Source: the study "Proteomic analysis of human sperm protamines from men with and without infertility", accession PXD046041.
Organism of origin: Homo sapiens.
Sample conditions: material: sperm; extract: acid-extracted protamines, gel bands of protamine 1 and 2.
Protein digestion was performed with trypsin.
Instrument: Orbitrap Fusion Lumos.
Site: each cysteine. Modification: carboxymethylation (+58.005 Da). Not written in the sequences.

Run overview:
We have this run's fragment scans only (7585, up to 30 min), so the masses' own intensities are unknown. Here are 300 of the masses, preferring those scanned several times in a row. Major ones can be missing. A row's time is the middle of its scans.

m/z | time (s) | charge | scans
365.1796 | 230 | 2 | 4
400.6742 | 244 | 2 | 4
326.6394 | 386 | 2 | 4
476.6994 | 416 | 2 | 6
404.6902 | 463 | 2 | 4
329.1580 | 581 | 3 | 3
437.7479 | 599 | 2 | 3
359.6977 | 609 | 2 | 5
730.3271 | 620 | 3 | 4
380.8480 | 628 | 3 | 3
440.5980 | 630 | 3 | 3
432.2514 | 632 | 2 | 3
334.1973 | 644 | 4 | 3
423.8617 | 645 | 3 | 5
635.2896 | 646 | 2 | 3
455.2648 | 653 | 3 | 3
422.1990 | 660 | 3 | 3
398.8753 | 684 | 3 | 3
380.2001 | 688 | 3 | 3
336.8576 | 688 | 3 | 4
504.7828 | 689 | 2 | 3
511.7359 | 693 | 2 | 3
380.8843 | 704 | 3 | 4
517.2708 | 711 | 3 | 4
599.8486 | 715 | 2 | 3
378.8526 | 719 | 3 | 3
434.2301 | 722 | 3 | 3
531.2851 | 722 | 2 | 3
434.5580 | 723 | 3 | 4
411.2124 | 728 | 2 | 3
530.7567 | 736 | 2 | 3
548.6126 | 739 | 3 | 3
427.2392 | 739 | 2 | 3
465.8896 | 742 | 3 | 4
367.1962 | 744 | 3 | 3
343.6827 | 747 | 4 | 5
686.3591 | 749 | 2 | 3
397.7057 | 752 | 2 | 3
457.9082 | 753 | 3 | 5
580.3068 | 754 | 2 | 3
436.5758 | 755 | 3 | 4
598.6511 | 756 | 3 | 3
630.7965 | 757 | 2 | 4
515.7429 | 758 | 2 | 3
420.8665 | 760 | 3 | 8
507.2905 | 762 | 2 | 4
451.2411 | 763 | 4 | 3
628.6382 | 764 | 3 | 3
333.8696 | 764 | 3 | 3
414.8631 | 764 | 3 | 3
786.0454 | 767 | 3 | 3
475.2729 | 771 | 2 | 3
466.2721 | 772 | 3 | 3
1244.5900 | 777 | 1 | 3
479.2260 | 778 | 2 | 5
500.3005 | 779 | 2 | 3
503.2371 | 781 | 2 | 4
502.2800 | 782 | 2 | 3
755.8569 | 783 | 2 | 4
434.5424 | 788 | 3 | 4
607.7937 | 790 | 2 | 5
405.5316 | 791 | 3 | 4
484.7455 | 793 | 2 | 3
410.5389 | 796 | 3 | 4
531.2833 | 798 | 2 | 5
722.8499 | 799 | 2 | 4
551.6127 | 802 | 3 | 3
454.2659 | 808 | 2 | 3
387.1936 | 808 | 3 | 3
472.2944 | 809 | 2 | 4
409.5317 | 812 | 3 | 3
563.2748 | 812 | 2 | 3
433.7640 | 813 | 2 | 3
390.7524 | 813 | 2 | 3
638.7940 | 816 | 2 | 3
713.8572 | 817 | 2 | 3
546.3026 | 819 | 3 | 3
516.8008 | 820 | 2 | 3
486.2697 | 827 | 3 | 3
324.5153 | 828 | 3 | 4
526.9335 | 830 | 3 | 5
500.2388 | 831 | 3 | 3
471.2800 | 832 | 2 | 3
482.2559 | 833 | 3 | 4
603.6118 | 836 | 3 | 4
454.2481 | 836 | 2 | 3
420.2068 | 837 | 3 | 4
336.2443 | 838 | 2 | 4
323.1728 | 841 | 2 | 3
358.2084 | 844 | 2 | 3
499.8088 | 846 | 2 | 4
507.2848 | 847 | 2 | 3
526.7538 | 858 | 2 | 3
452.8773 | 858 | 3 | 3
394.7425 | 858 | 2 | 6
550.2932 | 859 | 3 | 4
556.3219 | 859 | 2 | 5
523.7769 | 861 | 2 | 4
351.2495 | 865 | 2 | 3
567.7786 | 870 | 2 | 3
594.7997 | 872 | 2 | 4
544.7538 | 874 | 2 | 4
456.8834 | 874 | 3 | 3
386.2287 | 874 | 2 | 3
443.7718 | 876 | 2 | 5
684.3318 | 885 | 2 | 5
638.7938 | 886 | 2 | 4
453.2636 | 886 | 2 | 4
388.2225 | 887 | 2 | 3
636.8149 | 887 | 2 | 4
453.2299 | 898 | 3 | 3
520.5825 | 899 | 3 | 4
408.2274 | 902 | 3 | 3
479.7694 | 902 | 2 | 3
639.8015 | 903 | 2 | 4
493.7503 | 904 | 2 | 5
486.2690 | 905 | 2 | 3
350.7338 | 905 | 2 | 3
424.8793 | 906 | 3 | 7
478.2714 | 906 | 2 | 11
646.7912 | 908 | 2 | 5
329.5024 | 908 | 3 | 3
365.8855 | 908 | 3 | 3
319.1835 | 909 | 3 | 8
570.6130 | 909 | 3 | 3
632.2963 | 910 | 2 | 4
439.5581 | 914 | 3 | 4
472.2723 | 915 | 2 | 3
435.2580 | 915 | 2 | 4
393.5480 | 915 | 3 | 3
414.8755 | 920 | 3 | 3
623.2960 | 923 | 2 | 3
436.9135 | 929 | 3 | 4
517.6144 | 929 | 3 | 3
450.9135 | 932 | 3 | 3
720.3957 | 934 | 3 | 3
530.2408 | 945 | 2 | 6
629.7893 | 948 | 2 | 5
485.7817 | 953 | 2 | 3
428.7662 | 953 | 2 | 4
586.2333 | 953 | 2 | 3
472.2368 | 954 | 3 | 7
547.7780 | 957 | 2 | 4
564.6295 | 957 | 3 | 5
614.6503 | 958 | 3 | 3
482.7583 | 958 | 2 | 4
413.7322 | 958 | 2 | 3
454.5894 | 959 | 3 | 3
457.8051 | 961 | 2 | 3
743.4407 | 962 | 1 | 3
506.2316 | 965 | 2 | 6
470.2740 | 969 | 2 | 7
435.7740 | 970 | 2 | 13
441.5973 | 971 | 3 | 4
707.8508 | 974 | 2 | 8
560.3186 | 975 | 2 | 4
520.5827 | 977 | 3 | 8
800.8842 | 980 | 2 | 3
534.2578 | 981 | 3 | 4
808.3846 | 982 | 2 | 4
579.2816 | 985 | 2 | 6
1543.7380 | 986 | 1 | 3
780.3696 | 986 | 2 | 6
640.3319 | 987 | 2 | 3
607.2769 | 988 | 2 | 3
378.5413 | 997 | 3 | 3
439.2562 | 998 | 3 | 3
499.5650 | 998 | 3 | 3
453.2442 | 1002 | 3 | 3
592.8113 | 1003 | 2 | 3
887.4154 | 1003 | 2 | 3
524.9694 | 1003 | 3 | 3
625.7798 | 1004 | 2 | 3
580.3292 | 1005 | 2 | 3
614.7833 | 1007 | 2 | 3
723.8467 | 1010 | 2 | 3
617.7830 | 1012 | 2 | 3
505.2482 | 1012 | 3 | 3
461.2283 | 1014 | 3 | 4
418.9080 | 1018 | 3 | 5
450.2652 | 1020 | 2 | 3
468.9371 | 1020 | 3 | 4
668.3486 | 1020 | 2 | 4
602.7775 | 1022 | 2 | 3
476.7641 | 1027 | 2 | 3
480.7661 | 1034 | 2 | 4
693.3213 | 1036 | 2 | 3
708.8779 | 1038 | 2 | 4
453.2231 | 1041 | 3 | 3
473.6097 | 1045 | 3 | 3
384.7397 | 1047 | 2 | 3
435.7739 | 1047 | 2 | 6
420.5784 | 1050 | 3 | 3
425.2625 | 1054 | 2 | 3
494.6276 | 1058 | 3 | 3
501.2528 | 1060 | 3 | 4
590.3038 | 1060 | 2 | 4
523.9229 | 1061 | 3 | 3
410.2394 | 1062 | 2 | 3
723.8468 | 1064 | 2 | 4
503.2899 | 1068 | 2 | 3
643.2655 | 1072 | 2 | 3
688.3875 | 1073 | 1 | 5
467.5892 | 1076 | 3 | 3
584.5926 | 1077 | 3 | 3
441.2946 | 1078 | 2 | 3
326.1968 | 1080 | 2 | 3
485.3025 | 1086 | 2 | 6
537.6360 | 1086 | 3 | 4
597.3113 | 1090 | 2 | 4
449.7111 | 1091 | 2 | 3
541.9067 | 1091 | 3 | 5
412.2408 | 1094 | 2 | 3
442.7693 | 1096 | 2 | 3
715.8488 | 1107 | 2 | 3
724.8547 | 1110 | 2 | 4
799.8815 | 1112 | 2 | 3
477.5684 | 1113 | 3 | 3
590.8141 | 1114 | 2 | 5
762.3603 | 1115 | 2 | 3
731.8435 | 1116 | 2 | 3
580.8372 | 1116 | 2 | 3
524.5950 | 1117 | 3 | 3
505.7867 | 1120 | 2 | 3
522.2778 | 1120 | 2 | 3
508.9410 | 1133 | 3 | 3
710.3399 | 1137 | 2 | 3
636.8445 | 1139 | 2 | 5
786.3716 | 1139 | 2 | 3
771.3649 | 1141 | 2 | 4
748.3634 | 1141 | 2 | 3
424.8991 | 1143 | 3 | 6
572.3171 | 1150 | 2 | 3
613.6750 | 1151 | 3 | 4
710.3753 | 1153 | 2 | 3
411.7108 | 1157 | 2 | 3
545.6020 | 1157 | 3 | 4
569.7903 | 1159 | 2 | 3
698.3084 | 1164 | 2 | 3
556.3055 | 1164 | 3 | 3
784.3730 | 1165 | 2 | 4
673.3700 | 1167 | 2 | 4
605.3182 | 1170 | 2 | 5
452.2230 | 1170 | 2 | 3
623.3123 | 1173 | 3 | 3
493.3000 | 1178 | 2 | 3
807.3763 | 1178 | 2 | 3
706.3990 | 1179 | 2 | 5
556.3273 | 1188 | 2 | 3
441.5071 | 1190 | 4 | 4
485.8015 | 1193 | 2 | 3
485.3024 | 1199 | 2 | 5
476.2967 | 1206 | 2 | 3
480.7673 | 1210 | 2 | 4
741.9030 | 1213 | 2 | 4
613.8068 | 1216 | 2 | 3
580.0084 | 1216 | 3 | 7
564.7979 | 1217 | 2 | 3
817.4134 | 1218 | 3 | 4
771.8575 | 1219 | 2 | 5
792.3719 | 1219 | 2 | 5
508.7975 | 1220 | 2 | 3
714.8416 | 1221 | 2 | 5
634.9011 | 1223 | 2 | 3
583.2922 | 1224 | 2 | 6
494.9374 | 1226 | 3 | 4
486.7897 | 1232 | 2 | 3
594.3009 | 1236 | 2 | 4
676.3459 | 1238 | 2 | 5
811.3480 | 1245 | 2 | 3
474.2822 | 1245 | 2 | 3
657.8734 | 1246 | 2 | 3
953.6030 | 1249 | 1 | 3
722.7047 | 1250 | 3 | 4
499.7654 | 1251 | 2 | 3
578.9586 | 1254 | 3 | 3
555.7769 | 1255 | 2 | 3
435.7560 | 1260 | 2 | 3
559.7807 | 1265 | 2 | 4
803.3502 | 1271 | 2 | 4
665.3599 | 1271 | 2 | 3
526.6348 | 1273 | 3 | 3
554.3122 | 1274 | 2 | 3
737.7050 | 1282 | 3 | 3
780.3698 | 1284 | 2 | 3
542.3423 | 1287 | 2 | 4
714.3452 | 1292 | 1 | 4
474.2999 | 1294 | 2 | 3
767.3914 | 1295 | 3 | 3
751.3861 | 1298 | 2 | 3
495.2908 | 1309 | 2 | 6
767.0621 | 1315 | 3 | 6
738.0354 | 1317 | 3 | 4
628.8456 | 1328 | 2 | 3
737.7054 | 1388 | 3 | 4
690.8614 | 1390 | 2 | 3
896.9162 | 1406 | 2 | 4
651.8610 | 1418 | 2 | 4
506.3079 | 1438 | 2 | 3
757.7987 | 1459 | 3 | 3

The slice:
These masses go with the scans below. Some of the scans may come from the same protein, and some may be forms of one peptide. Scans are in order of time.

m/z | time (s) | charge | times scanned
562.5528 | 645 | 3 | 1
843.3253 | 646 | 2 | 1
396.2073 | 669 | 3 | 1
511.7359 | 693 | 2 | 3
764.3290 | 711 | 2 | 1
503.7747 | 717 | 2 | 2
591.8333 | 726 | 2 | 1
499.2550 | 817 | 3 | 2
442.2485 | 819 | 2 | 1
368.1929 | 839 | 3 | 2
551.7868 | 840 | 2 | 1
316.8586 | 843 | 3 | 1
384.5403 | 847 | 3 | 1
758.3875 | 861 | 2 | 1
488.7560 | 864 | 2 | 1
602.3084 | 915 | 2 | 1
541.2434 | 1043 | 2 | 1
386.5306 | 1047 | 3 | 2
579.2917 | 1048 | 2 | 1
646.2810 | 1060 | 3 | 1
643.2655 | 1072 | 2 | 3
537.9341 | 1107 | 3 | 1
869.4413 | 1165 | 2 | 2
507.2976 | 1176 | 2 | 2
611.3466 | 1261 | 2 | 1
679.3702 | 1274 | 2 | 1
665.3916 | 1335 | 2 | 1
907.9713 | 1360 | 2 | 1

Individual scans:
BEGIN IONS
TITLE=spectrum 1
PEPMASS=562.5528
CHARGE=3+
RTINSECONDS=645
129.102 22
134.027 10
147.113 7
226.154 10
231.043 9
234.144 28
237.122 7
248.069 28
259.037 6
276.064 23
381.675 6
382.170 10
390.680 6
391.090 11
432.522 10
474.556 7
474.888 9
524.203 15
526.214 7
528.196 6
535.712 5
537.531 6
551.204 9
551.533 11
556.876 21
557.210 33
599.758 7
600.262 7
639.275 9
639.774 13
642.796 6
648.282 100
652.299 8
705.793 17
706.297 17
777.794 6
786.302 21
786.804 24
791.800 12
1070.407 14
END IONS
Proposed sequence: NCDPKCEQKCESK
Match probability: 0.99
Peaks accounted for: 129.102 y1-H2O; 147.113 y1; 226.154 PK internal; 234.144 y2; 248.069 a2; 259.037 b2-NH3; 276.064 b2; 381.675 y6-H2O++; 382.170 y6-NH3++; 390.680 y6++; 391.090 b3; 432.522 y10+++; 524.203 y4; 535.712 y8++; 556.876 precursor-NH3+++; 557.210 precursor-NH3+++ M+1; 599.758 y9++; 600.262 y9++ M+1; 639.275 y10-H2O++; 639.774 y10-NH3++; 648.282 y10++; 652.299 y5; 705.793 y11++; 706.297 y11++ M+1; 777.794 y12-NH3++; 786.302 y12++; 786.804 y12++ M+1; 1070.407 y8

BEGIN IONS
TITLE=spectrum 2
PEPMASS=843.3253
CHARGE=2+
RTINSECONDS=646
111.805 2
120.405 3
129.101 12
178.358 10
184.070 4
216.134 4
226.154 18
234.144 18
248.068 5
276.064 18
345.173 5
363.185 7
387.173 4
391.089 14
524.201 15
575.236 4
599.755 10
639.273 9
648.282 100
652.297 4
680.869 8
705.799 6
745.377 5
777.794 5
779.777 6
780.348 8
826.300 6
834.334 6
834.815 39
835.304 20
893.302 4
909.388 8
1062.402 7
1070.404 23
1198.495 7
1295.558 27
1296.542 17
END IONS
The same neutral mass as scan 1, at another charge and at about the same time. Recurring here: scan 1's b3, y2, y4, y5, y8, y9++, y10++ and y11++.
Proposed sequence: NCDPKCEQKCESK
Match probability: 0.99
Peaks accounted for: 129.101 y1-H2O; 216.134 y2-H2O; 226.154 PK internal; 234.144 y2; 248.068 a2; 276.064 b2; 345.173 y3-H2O; 363.185 y3; 391.089 b3; 524.201 y4; 599.755 y9++; 639.273 y10-H2O++; 648.282 y10++; 652.297 y5; 705.799 y11++; 777.794 y12-NH3++; 780.348 y6; 834.815 precursor-NH3++; 909.388 y7; 1070.404 y8; 1198.495 y9; 1295.558 y10

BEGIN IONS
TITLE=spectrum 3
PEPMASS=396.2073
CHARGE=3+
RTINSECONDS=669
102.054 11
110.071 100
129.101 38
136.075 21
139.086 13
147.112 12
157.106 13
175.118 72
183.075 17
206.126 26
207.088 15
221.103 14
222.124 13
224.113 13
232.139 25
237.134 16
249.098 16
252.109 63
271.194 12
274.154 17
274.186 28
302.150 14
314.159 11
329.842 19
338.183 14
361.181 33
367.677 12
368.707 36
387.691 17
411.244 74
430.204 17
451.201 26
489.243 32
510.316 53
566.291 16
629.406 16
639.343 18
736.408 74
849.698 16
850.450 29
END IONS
Proposed sequence: AQHNPEVHVR
Match probability: 0.99
Peaks accounted for: 102.054 E immonium; 110.071 H immonium; 175.118 y1; 183.075 b2-NH3; 206.126 y3++; 224.113 HN-CO internal; 237.134 VH internal; 252.109 HN internal; 274.186 y2; 329.842 y8+++; 368.707 y6++; 411.244 y3; 451.201 b4; 510.316 y4; 736.408 y6; 850.450 y7

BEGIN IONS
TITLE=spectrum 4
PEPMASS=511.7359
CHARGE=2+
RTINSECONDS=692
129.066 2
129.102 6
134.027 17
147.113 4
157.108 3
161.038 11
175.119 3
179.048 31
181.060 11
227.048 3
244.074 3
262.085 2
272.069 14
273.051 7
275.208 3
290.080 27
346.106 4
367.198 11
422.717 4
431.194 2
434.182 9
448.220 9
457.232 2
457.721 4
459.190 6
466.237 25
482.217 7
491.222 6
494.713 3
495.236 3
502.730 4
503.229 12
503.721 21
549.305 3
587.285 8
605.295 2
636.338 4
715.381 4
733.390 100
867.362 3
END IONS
Proposed sequence: CQPSCLKK
Match probability: 0.99
Peaks accounted for: 129.102 y1-H2O; 134.027 a1; 147.113 y1; 262.085 a2; 272.069 b2-H2O; 273.051 b2-NH3; 275.208 y2; 290.080 b2; 346.106 PSC internal; 367.198 y6++; 422.717 y7-NH3++; 459.190 PSCL internal; 502.730 precursor-H2O++; 549.305 y4; 587.285 PSCLK internal; 636.338 y5; 715.381 y6-H2O; 733.390 y6

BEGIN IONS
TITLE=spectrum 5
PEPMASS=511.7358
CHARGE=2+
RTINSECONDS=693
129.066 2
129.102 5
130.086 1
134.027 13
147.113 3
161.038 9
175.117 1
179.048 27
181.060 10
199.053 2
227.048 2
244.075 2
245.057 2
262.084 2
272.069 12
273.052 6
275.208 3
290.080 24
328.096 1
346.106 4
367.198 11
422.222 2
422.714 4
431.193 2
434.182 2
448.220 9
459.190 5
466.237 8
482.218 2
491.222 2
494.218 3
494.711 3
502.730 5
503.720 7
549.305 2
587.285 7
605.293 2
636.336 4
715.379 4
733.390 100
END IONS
The same precursor as scan 4 and at about the same time. Recurring here: scan 4's b2, y1, y2, y4, y5, y6 and y6++.
Proposed sequence: CQPSCLKK
Match probability: 0.99
Peaks accounted for: 129.102 y1-H2O; 130.086 y1-NH3; 134.027 a1; 147.113 y1; 262.084 a2; 272.069 b2-H2O; 273.052 b2-NH3; 275.208 y2; 290.080 b2; 328.096 PSC-H2O internal; 346.106 PSC internal; 367.198 y6++; 422.222 y7-H2O++; 422.714 y7-NH3++; 459.190 PSCL internal; 502.730 precursor-H2O++; 549.305 y4; 587.285 PSCLK internal; 636.336 y5; 715.379 y6-H2O; 733.390 y6

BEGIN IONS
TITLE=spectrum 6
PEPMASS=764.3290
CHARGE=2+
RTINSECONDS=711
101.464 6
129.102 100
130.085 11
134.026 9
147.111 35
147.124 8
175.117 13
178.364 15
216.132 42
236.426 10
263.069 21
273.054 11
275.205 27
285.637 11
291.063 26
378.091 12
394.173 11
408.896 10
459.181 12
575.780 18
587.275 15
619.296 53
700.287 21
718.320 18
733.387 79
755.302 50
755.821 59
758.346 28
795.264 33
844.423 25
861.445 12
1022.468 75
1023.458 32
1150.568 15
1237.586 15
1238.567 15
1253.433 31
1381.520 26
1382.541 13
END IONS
Compared with scan 4, this peptide measures about 505.19 Da heavier. Shared peaks include that scan's y1, y2 and y6. Moved by the same mass: scan 4's b2 to 795.264 (b6 here).
Proposed sequence: CESKCQPSCLKK
Match probability: 0.99
Peaks accounted for: 129.102 y1-H2O; 130.085 y1-NH3; 134.026 a1; 147.111 y1; 216.132 SK internal; 263.069 a2; 273.054 b2-H2O; 275.205 y2; 291.063 b2; 378.091 b3; 575.780 y9++; 619.296 y10++; 733.387 y6; 755.821 precursor-NH3++; 795.264 b6; 844.423 y7-NH3; 861.445 y7; 1022.468 y8; 1150.568 y9; 1237.586 y10; 1253.433 b10; 1381.520 b11

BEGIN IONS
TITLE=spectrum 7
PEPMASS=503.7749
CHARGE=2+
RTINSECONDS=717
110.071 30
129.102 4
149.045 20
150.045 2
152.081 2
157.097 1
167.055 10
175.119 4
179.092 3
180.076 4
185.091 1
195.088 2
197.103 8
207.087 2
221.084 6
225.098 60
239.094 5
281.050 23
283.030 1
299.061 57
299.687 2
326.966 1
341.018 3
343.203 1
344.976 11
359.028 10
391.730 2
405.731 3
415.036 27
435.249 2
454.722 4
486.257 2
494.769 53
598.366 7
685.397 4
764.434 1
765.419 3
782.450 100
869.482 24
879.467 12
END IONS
Proposed sequence: HSPSPVLNR
Match probability: 0.99
Peaks accounted for: 110.071 H immonium; 157.097 SP-CO internal; 175.119 y1; 185.091 SP internal; 197.103 a2; 207.087 b2-H2O; 225.098 b2; 299.687 y5++; 343.203 y6++; 391.730 y7++; 435.249 y8++; 494.769 precursor-H2O++; 598.366 y5; 685.397 y6; 764.434 y7-H2O; 765.419 y7-NH3; 782.450 y7; 869.482 y8

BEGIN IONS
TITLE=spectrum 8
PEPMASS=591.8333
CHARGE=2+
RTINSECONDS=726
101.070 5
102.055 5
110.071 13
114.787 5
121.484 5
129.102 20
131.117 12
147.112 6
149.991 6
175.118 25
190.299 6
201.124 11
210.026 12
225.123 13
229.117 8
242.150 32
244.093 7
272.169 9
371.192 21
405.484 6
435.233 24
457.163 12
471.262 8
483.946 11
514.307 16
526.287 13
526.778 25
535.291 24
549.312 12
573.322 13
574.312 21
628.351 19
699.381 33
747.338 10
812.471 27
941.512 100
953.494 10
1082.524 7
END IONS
Proposed sequence: IQELANPNKR
Match probability: 0.99
Peaks accounted for: 101.070 Q immonium; 102.055 E immonium; 175.118 y1; 225.123 b2-NH3; 242.150 b2; 371.192 b3; 471.262 y8++; 514.307 y4; 526.287 y9-H2O++; 526.778 y9-NH3++; 535.291 y9++; 628.351 y5; 699.381 y6; 812.471 y7; 941.512 y8

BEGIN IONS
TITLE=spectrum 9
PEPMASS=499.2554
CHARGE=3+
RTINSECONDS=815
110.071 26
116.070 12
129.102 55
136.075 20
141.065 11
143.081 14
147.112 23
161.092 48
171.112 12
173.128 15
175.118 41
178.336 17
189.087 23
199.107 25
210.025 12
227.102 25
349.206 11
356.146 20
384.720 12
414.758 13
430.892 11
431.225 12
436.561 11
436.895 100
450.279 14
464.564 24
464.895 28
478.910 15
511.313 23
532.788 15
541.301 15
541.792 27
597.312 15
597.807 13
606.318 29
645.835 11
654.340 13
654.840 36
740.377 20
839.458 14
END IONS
Proposed sequence: TSPEELVNDHARK
Match probability: 0.99
Peaks accounted for: 110.071 H immonium; 129.102 y1-H2O; 147.112 y1; 161.092 a2; 189.087 b2; 356.146 PEE internal; 436.561 y11+++; 511.313 y4; 532.788 y9-NH3++; 541.301 y9++; 645.835 y11-NH3++; 654.340 y11++; 740.377 y6; 839.458 y7

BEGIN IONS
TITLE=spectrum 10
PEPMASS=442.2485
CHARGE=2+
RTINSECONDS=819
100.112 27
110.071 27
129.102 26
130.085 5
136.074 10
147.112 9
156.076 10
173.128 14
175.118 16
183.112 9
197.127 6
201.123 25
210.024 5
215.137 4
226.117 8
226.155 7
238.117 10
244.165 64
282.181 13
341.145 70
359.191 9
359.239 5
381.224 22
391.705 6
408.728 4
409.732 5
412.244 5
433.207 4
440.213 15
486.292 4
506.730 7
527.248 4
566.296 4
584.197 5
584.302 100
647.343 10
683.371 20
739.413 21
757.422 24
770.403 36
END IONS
Proposed sequence: ISVPQDPK
Match probability: 0.99
Peaks accounted for: 129.102 y1-H2O; 130.085 y1-NH3; 147.112 y1; 173.128 a2; 183.112 b2-H2O; 197.127 VP internal; 201.123 b2; 226.117 PQ internal; 226.155 y2-H2O; 244.165 y2; 282.181 b3-H2O; 341.145 PQD internal; 359.191 y3; 440.213 VPQD internal; 566.296 y5-H2O; 584.302 y5; 683.371 y6; 770.403 y7

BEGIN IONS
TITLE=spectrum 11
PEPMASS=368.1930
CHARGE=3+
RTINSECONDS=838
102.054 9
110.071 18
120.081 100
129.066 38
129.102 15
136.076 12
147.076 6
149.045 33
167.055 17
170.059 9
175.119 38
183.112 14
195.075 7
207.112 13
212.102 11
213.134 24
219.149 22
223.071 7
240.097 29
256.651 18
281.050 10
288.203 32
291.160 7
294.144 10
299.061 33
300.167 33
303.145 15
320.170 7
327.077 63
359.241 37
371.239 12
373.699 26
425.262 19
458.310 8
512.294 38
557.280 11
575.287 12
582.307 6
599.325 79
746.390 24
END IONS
Proposed sequence: EQVFSSHIR
Match probability: 0.99
Peaks accounted for: 102.054 a1; 110.071 H immonium; 120.081 F immonium; 175.119 y1; 213.134 y3++; 240.097 b2-H2O; 256.651 y4++; 288.203 y2; 291.160 y5-H2O++; 300.167 y5++; 373.699 y6++; 425.262 y3; 512.294 y4; 599.325 y5; 746.390 y6

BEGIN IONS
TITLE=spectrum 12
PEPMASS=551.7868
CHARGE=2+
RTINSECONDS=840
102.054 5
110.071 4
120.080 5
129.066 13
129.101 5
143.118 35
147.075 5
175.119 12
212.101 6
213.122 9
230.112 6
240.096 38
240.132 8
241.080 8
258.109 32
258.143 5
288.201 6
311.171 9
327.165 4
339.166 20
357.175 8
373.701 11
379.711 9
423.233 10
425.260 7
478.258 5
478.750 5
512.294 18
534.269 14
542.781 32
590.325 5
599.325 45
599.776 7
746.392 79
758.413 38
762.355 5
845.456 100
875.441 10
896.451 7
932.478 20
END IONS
Same neutral mass as scan 11, in a different charge state and at about the same time. Recurring here: that scan's y1, y2, y3, y4, y5, y6 and y6++.
Proposed sequence: EQVFSSHIR
Match probability: 0.99
Peaks accounted for: 102.054 a1; 110.071 H immonium; 120.080 F immonium; 175.119 y1; 230.112 a2; 240.096 b2-H2O; 241.080 b2-NH3; 258.109 b2; 288.201 y2; 339.166 b3-H2O; 357.175 b3; 373.701 y6++; 423.233 y7++; 425.260 y3; 478.258 y8-H2O++; 478.750 y8-NH3++; 512.294 y4; 542.781 precursor-H2O++; 599.325 y5; 746.392 y6; 845.456 y7

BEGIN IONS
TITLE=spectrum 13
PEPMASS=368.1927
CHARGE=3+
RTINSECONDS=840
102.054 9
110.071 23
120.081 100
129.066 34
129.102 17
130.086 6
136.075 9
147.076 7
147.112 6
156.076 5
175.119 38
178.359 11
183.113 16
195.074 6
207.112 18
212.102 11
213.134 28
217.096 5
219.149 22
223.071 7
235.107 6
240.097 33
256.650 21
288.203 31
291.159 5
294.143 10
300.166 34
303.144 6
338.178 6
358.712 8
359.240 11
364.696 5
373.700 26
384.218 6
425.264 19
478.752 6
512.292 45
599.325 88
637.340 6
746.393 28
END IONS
The same precursor as scan 11 and at about the same time. The peaks in common include scan 11's y3, y3++, y4, y4++, y5, y5++, y6 and y6++.
Proposed sequence: EQVFSSHIR
Match probability: 0.99
Peaks accounted for: 102.054 a1; 110.071 H immonium; 120.081 F immonium; 175.119 y1; 207.112 FS-CO internal; 213.134 y3++; 217.096 FS-H2O internal; 235.107 FS internal; 240.097 b2-H2O; 256.650 y4++; 288.203 y2; 291.159 y5-H2O++; 300.166 y5++; 364.696 y6-H2O++; 373.700 y6++; 425.264 y3; 478.752 y8-NH3++; 512.292 y4; 599.325 y5; 746.393 y6

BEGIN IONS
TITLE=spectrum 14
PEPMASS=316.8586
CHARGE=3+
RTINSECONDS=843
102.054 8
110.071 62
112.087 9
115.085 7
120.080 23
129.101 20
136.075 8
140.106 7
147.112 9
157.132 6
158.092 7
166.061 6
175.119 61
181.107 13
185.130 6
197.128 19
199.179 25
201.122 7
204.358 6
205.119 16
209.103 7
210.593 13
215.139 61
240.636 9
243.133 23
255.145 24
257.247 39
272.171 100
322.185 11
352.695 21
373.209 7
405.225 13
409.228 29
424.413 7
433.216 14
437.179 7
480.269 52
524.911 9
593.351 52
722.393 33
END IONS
Proposed sequence: IIELAHPR
Match probability: 0.99
Peaks accounted for: 102.054 E immonium; 110.071 H immonium; 112.087 R-NH3 immonium; 157.132 LA-CO internal; 158.092 y1-NH3; 175.119 y1; 181.107 AH-CO internal; 185.130 LA internal; 199.179 a2; 205.119 y3++; 209.103 AH internal; 215.139 IE-CO internal; 240.636 y4++; 243.133 IE internal; 255.145 y2-NH3; 272.171 y2; 322.185 LAH internal; 352.695 y6-H2O++; 409.228 y3; 480.269 y4; 593.351 y5; 722.393 y6

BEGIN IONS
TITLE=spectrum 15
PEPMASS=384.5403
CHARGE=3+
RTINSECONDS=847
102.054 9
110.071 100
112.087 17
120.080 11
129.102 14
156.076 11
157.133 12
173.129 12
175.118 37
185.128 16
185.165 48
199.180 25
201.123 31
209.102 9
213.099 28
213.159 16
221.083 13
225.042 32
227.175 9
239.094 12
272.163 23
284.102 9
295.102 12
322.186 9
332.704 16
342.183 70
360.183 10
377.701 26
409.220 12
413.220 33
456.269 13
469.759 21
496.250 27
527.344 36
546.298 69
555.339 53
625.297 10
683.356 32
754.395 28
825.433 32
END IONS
Proposed sequence: KPSLTESSFR
Match probability: 0.90
Peaks accounted for: 102.054 E immonium; 112.087 R-NH3 immonium; 120.080 F immonium; 175.118 y1; 322.186 y2; 409.220 y3; 496.250 y4; 625.297 y5

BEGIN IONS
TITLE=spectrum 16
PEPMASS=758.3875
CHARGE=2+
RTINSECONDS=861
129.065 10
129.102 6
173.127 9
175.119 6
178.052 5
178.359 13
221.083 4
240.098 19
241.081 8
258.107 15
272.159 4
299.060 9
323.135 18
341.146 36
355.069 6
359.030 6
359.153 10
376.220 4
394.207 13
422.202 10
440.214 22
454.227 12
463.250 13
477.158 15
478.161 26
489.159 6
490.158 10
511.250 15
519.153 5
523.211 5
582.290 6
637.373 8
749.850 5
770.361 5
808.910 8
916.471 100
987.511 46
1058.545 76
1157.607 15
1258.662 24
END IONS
Proposed sequence: EQTVAAPENISTQK
Match probability: 0.99
Peaks accounted for: 129.102 y1-H2O; 240.098 b2-H2O; 241.081 b2-NH3; 258.107 b2; 272.159 TVA internal; 341.146 b3-H2O; 359.153 b3; 376.220 y3; 440.214 b4-H2O; 454.227 PENI internal; 463.250 y4; 511.250 b5-H2O; 582.290 b6-H2O; 916.471 y8; 987.511 y9; 1058.545 y10; 1157.607 y11; 1258.662 y12

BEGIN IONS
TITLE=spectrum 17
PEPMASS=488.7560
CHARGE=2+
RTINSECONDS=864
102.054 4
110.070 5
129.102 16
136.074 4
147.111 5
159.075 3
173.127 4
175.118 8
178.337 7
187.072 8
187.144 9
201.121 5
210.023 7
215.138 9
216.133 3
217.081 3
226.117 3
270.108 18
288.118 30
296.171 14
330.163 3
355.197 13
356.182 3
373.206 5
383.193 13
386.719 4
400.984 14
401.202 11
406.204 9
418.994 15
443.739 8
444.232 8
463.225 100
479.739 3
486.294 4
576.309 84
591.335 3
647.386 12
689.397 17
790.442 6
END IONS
Proposed sequence: ADTLLGSSGR
Match probability: 0.99
Peaks accounted for: 159.075 a2; 175.118 y1; 187.072 b2; 187.144 TL-CO internal; 215.138 TL internal; 217.081 DT internal; 270.108 b3-H2O; 288.118 b3; 330.163 DTL internal; 373.206 a4; 383.193 b4-H2O; 386.719 y8-H2O++; 401.202 b4; 406.204 y4; 444.232 y9-H2O++; 463.225 y5; 576.309 y6; 689.397 y7; 790.442 y8

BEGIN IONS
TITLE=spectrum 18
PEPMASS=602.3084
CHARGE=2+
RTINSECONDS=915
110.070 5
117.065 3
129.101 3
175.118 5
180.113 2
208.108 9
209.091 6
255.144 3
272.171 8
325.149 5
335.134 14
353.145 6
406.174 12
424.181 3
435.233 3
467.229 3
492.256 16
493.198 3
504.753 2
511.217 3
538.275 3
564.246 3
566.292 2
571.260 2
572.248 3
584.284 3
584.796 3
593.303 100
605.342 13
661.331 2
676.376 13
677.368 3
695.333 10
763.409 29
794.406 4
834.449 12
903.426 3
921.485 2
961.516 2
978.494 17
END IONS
Proposed sequence: QPGSASALGYPR
Match probability: 0.99
Peaks accounted for: 175.118 y1; 208.108 b2-H2O; 209.091 b2-NH3; 255.144 a3; 272.171 y2; 353.145 b4-NH3; 424.181 b5-NH3; 435.233 y3; 492.256 y4; 511.217 b6-NH3; 538.275 y11++; 593.303 precursor-H2O++; 605.342 y5; 676.376 y6; 695.333 b8-NH3; 763.409 y7; 834.449 y8; 921.485 y9; 978.494 y10

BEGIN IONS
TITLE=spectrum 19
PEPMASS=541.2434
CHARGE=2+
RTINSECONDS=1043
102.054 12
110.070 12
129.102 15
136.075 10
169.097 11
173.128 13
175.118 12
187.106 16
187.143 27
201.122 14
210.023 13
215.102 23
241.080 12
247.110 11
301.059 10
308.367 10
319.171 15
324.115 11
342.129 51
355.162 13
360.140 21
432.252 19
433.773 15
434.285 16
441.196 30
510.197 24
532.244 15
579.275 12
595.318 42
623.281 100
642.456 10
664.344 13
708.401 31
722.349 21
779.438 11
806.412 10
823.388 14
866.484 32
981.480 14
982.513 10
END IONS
Proposed sequence: (+42.01)-SETVICSSR
Match probability: 0.99
Peaks accounted for: 102.054 a1; 173.128 TV-CO internal; 175.118 y1; 201.122 TV internal; 241.080 b2-H2O; 342.129 b3-H2O; 360.140 b3; 441.196 b4-H2O; 510.197 y4; 532.244 precursor-H2O++; 623.281 y5; 722.349 y6

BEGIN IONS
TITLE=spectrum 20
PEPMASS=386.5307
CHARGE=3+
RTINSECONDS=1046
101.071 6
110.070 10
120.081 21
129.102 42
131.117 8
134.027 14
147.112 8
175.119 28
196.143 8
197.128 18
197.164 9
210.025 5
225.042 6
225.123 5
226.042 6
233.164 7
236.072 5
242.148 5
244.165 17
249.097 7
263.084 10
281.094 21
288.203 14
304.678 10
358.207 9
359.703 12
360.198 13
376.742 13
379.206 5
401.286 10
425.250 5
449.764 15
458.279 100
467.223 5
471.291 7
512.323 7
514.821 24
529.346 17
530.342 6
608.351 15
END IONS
Proposed sequence: CFLQHINPK
Match probability: 0.99
Peaks accounted for: 101.071 Q immonium; 110.070 H immonium; 120.081 F immonium; 129.102 y1-H2O; 134.027 a1; 147.112 y1; 244.165 y2; 281.094 a2; 304.678 y5++; 358.207 y3; 360.198 y6-NH3++; 379.206 LQH internal; 425.250 y7++; 471.291 y4; 608.351 y5

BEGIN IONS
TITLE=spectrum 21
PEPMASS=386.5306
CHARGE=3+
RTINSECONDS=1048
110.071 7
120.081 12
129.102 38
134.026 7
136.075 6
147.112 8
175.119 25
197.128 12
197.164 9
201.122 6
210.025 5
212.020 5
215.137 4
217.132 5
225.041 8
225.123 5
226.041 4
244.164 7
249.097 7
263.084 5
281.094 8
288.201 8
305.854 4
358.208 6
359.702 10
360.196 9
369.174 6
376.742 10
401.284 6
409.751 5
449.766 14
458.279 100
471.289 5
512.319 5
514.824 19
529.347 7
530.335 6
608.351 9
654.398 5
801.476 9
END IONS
The same precursor as scan 20 and at about the same time. The peaks in common include that scan's y1, y2, y3, y4 and y5.
Proposed sequence: CFLQHINPK
Match probability: 0.99
Peaks accounted for: 110.071 H immonium; 120.081 F immonium; 129.102 y1-H2O; 134.026 a1; 147.112 y1; 244.164 y2; 281.094 a2; 358.208 y3; 360.196 y6-NH3++; 471.289 y4; 608.351 y5

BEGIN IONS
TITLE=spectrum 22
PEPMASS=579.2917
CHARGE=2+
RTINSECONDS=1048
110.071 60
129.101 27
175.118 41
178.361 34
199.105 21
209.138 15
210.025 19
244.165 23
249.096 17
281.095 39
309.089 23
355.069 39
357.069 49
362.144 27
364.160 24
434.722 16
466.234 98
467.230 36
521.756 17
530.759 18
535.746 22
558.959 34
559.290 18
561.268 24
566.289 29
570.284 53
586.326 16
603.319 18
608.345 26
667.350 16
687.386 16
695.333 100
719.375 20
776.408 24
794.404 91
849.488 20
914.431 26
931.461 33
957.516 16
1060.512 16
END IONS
Proposed sequence: CFLQHINPK
Match probability: 0.85
Other candidates: other (0.15)
Peaks accounted for: 110.071 H immonium; 129.101 y1-H2O; 244.165 y2; 281.095 a2; 309.089 b2; 570.284 precursor-H2O++; 608.345 y5; 719.375 y6-NH3; 849.488 y7; 914.431 b7

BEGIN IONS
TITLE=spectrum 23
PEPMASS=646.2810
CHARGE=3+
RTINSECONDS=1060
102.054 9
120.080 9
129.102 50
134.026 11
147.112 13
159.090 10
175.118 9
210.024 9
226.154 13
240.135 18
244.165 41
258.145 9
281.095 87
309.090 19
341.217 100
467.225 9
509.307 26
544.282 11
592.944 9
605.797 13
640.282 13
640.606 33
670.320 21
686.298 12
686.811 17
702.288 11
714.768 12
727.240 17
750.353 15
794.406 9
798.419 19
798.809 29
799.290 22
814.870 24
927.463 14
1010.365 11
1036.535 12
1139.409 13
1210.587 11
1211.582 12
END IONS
Proposed sequence: CFEKCPWEKCPAPPK
Match probability: 0.99
Peaks accounted for: 102.054 E immonium; 120.080 F immonium; 129.102 y1-H2O; 134.026 a1; 147.112 y1; 159.090 W immonium; 226.154 y2-H2O; 240.135 EK-H2O internal; 244.165 y2; 258.145 EK internal; 281.095 a2; 309.090 b2; 341.217 y3; 509.307 y5; 605.797 y10++; 640.282 precursor-H2O+++; 640.606 precursor-NH3+++; 670.320 y6; 686.298 y11++; 702.288 PWEKC internal; 714.768 b10++; 727.240 b5; 750.353 y12++; 798.419 y7; 798.809 b12++; 814.870 y13++; 927.463 y8; 1010.365 b7; 1139.409 b8; 1210.587 y10; 1211.582 y10 M+1

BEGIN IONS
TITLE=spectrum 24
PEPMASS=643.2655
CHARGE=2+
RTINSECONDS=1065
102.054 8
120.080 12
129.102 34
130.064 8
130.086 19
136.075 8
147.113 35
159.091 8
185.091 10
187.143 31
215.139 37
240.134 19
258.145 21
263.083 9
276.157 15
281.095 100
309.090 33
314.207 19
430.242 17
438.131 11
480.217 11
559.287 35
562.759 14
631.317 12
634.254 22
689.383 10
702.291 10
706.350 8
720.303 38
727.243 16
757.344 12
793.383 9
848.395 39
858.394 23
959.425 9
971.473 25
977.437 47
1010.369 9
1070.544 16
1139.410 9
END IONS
Relative to scan 23, this peptide measures about 651.30 Da lighter. The peaks in common include that scan's b2, b5, b7, b8 and y1. Shifted by that mass: that scan's y8 to 276.157 (y2 here), y10 to 559.287 (y4 here).
Proposed sequence: CFEKCPWEK
Match probability: 0.99
Peaks accounted for: 102.054 E immonium; 120.080 F immonium; 129.102 y1-H2O; 130.086 y1-NH3; 147.113 y1; 159.091 W immonium; 258.145 y2-H2O; 276.157 y2; 281.095 a2; 309.090 b2; 438.131 b3; 480.217 y7-H2O++; 559.287 y4; 562.759 y8++; 634.254 precursor-H2O++; 702.291 y5-H2O; 720.303 y5; 727.243 b5; 848.395 y6; 959.425 y7-H2O; 977.437 y7; 1010.369 b7; 1139.410 b8

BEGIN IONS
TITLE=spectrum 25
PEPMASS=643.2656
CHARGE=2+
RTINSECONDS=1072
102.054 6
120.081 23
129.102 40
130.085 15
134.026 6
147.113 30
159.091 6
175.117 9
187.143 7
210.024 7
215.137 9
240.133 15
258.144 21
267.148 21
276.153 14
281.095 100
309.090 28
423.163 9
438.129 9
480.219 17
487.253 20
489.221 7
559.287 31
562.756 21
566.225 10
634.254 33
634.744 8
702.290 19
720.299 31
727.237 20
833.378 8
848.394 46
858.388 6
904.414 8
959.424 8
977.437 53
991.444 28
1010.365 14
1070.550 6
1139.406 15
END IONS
Same precursor as scan 24 and at about the same time. Recurring here: that scan's b8, y1, y2, y4, y5, y6, y7 and y8++.
Proposed sequence: CFEKCPWEK
Match probability: 0.99
Peaks accounted for: 102.054 E immonium; 120.081 F immonium; 129.102 y1-H2O; 130.085 y1-NH3; 134.026 a1; 147.113 y1; 159.091 W immonium; 258.144 y2-H2O; 276.153 y2; 281.095 a2; 309.090 b2; 438.129 b3; 480.219 y7-H2O++; 489.221 y7++; 559.287 y4; 562.756 y8++; 566.225 b4; 634.254 precursor-H2O++; 634.744 precursor-NH3++; 702.290 y5-H2O; 720.299 y5; 727.237 b5; 848.394 y6; 959.424 y7-H2O; 977.437 y7; 1010.365 b7; 1139.406 b8

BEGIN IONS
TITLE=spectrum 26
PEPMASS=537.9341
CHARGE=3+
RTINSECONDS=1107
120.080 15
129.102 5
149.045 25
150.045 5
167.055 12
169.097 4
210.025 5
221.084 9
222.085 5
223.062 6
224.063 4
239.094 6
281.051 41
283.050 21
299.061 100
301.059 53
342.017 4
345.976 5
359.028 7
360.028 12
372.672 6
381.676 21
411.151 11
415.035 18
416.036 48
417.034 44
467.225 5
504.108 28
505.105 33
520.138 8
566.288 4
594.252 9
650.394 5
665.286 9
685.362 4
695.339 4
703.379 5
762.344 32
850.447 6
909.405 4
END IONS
Proposed sequence: M(+15.99)KLNISFPATGCQK
Match probability: 0.90
Peaks accounted for: 120.080 F immonium; 129.102 y1-H2O; 372.672 y7-H2O++; 381.676 y7++; 594.252 y5; 665.286 y6; 685.362 b6-H2O; 703.379 b6; 762.344 y7; 850.447 b7; 909.405 y8

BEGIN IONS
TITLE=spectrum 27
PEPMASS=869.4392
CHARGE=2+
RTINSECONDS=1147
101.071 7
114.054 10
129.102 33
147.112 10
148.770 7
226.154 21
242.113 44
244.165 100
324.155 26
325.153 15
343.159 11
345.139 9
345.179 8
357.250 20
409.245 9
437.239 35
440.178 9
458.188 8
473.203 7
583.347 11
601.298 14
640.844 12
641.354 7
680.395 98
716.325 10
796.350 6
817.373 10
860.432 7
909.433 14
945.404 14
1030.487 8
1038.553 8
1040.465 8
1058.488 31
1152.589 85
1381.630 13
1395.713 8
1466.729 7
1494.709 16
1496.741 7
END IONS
Proposed sequence: (+42.01)-AQTDKPTCIPPELPK
Match probability: 0.99
Peaks accounted for: 101.071 Q immonium; 114.054 b1; 129.102 y1-H2O; 147.112 y1; 226.154 y2-H2O; 242.113 b2; 244.165 y2; 324.155 PPE internal; 325.153 b3-H2O; 343.159 b3; 345.139 QTD internal; 357.250 y3; 437.239 IPPE internal; 440.178 b4-H2O; 458.188 b4; 473.203 b8++; 583.347 y5; 640.844 y11++; 680.395 y6; 860.432 precursor-H2O++; 945.404 b8; 1030.487 a9; 1040.465 b9-H2O; 1058.488 b9; 1152.589 y10; 1381.630 b12; 1395.713 y12; 1494.709 b13; 1496.741 y13

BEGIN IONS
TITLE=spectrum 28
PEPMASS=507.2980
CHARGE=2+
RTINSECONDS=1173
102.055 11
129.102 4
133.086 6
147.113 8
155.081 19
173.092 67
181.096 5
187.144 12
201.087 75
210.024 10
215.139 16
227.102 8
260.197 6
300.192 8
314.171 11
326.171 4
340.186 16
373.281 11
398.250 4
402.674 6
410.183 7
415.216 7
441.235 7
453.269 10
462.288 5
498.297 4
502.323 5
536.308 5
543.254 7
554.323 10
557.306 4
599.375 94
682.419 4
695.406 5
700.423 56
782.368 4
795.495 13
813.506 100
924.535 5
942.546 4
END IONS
Proposed sequence: AELTPELLK
Match probability: 0.99
Peaks accounted for: 102.055 E immonium; 129.102 y1-H2O; 147.113 y1; 173.092 a2; 187.144 LT-CO internal; 201.087 b2; 215.139 LT internal; 227.102 PE internal; 260.197 y2; 300.192 y5++; 314.171 b3; 340.186 PEL internal; 373.281 y3; 398.250 y7-H2O++; 415.216 b4; 441.235 ELTP internal; 453.269 PELL internal; 502.323 y4; 599.375 y5; 700.423 y6; 795.495 y7-H2O; 813.506 y7; 924.535 y8-H2O; 942.546 y8

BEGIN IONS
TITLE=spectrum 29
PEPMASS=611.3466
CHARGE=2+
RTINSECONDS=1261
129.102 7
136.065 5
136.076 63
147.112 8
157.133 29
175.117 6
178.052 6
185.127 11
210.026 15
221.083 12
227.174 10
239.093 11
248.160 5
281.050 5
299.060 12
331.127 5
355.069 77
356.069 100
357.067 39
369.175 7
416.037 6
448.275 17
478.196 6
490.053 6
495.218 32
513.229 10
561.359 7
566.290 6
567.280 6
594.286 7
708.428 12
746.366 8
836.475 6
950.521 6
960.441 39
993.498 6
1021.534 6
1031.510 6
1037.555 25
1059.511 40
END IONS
Proposed sequence: ALSNQFISLTK
Match probability: 0.99
Peaks accounted for: 129.102 y1-H2O; 147.112 y1; 157.133 a2; 185.127 b2; 248.160 y2; 369.175 b4-NH3; 448.275 y4; 561.359 y5; 708.428 y6; 836.475 y7; 950.521 y8; 1037.555 y9

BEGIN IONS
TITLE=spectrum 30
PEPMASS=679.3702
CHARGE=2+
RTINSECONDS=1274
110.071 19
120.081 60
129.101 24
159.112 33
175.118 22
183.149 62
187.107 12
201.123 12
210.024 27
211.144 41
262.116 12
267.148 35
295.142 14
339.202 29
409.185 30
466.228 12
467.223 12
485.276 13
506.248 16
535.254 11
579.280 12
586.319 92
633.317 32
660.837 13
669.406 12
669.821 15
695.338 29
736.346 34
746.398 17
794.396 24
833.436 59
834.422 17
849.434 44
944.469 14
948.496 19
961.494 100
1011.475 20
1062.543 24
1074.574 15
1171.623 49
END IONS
Proposed sequence: SVPIQSLSELER
Match probability: 0.99
Peaks accounted for: 159.112 a2; 175.118 y1; 187.107 b2; 339.202 PIQ internal; 586.319 y10++; 633.317 y5; 746.398 y6; 833.436 y7; 944.469 y8-NH3; 961.494 y8; 1074.574 y9; 1171.623 y10

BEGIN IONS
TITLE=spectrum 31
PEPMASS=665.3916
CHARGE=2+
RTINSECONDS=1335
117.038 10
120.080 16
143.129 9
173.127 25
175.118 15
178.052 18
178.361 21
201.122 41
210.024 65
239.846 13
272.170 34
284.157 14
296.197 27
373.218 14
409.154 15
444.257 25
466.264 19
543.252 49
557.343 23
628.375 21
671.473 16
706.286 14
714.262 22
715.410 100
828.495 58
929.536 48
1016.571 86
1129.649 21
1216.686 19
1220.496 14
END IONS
Proposed sequence: ISLSTLSAIATPR
Match probability: 0.99
Peaks accounted for: 173.127 a2; 175.118 y1; 201.122 b2; 272.170 y2; 296.197 b3-H2O; 373.218 y3; 444.257 y4; 557.343 y5; 628.375 y6; 715.410 y7; 828.495 y8; 929.536 y9; 1016.571 y10; 1129.649 y11; 1216.686 y12

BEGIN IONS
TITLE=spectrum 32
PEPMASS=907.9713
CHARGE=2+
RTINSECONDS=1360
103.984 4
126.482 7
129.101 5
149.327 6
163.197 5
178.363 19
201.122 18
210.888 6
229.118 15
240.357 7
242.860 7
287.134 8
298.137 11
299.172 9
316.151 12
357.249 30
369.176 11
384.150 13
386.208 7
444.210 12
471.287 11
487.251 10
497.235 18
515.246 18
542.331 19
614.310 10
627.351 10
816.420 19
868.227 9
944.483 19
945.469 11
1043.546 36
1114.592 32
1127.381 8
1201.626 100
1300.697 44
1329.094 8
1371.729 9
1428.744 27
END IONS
Proposed sequence: DLSAGAVSAVQCIANPIK
Match probability: 0.99
Peaks accounted for: 129.101 y1-H2O; 201.122 a2; 229.118 b2; 287.134 SAGA internal; 298.137 b3-H2O; 299.172 AVQ internal; 316.151 b3; 357.249 y3; 369.176 b4-H2O; 444.210 b5; 471.287 y4; 487.251 a6; 497.235 b6-H2O; 515.246 b6; 542.331 y5; 614.310 b7; 816.420 y7; 944.483 y8; 1043.546 y9; 1114.592 y10; 1201.626 y11; 1300.697 y12; 1371.729 y13; 1428.744 y14

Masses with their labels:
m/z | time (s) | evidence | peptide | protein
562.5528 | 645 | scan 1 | NCDPKCEQKCESK | LELP1
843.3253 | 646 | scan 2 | NCDPKCEQKCESK | LELP1
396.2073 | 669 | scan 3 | AQHNPEVHVR | SPATA31D1
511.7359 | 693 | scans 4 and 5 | CQPSCLKK | LELP1
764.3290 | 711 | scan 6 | CESKCQPSCLKK | LELP1
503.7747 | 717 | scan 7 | HSPSPVLNR | SPATA6
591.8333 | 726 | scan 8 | IQELANPNKR | SPMAP2L
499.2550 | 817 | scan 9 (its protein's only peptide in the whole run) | TSPEELVNDHARK | SPANXD (rests on one peptide)
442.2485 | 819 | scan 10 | ISVPQDPK | SPATA31D1
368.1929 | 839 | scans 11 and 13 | EQVFSSHIR | PIERCE2
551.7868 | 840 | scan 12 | EQVFSSHIR | PIERCE2
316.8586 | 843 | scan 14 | IIELAHPR | SPMAP2L
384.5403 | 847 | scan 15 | KPSLTESSFR | SPATA31F1
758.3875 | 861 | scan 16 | EQTVAAPENISTQK | SPATA31F1
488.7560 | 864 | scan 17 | ADTLLGSSGR | SPATA6
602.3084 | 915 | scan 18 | QPGSASALGYPR | SPATA31F1
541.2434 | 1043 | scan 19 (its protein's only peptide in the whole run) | (+42.01)-SETVICSSR | VASP (rests on one peptide)
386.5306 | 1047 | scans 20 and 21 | CFLQHINPK | SPATA31F1
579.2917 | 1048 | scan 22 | CFLQHINPK | SPATA31F1
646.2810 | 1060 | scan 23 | CFEKCPWEKCPAPPK | LELP1
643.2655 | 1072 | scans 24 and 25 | CFEKCPWEK | LELP1
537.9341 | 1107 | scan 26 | M(+15.99)KLNISFPATGCQK | RPS6
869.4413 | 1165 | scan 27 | (+42.01)-AQTDKPTCIPPELPK | ROPN1 (or a close relative)
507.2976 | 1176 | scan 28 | AELTPELLK | ROPN1 (or a close relative)
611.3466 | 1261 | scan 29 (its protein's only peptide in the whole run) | ALSNQFISLTK | TEX26 (rests on one peptide)
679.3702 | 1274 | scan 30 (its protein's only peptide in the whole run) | SVPIQSLSELER | ARHGAP6 (rests on one peptide)
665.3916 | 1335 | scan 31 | ISLSTLSAIATPR | SPMAP2L
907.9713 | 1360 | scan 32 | DLSAGAVSAVQCIANPIK | ASRGL1

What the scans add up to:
- Scans 1, 2, 4, 5, 6, 23, 24 and 25: 5 peptides of Late cornified envelope-like proline-rich protein 1 (LELP1, Q5T871). These scans cover residues 18-38 and 43-57 of its 98 residues.
- Scans 3 and 10: 2 peptides of Spermatogenesis-associated protein 31D1 (SPATA31D1, Q6ZQQ2). These scans cover residues 1189-1196 and 1441-1450 of its 1576 residues.
- Scans 7 and 17: 2 peptides of Spermatogenesis-associated protein 6 (SPATA6, Q9NWH7). These scans cover residues 268-277 and 351-359 of its 488 residues.
- Scans 8, 14 and 31: 3 peptides of Sperm microtubule associated protein 2-like (SPMAP2L, P0DJG4). These scans cover residues 330-350 and 419-428 of its 465 residues.
- Scans 15, 16, 18, 20, 21 and 22: 4 peptides of Protein SPATA31F1 (SPATA31F1, Q6ZU69). These scans cover residues 915-928, 1203-1212, 1217-1225 and 1305-1316 of its 1335 residues.
- Scans 27 and 28: 2 peptides of Ropporin-1A (ROPN1, Q9HAT0). These scans cover residues 2-16 and 65-73 of its 212 residues. Each could also come from a close relative.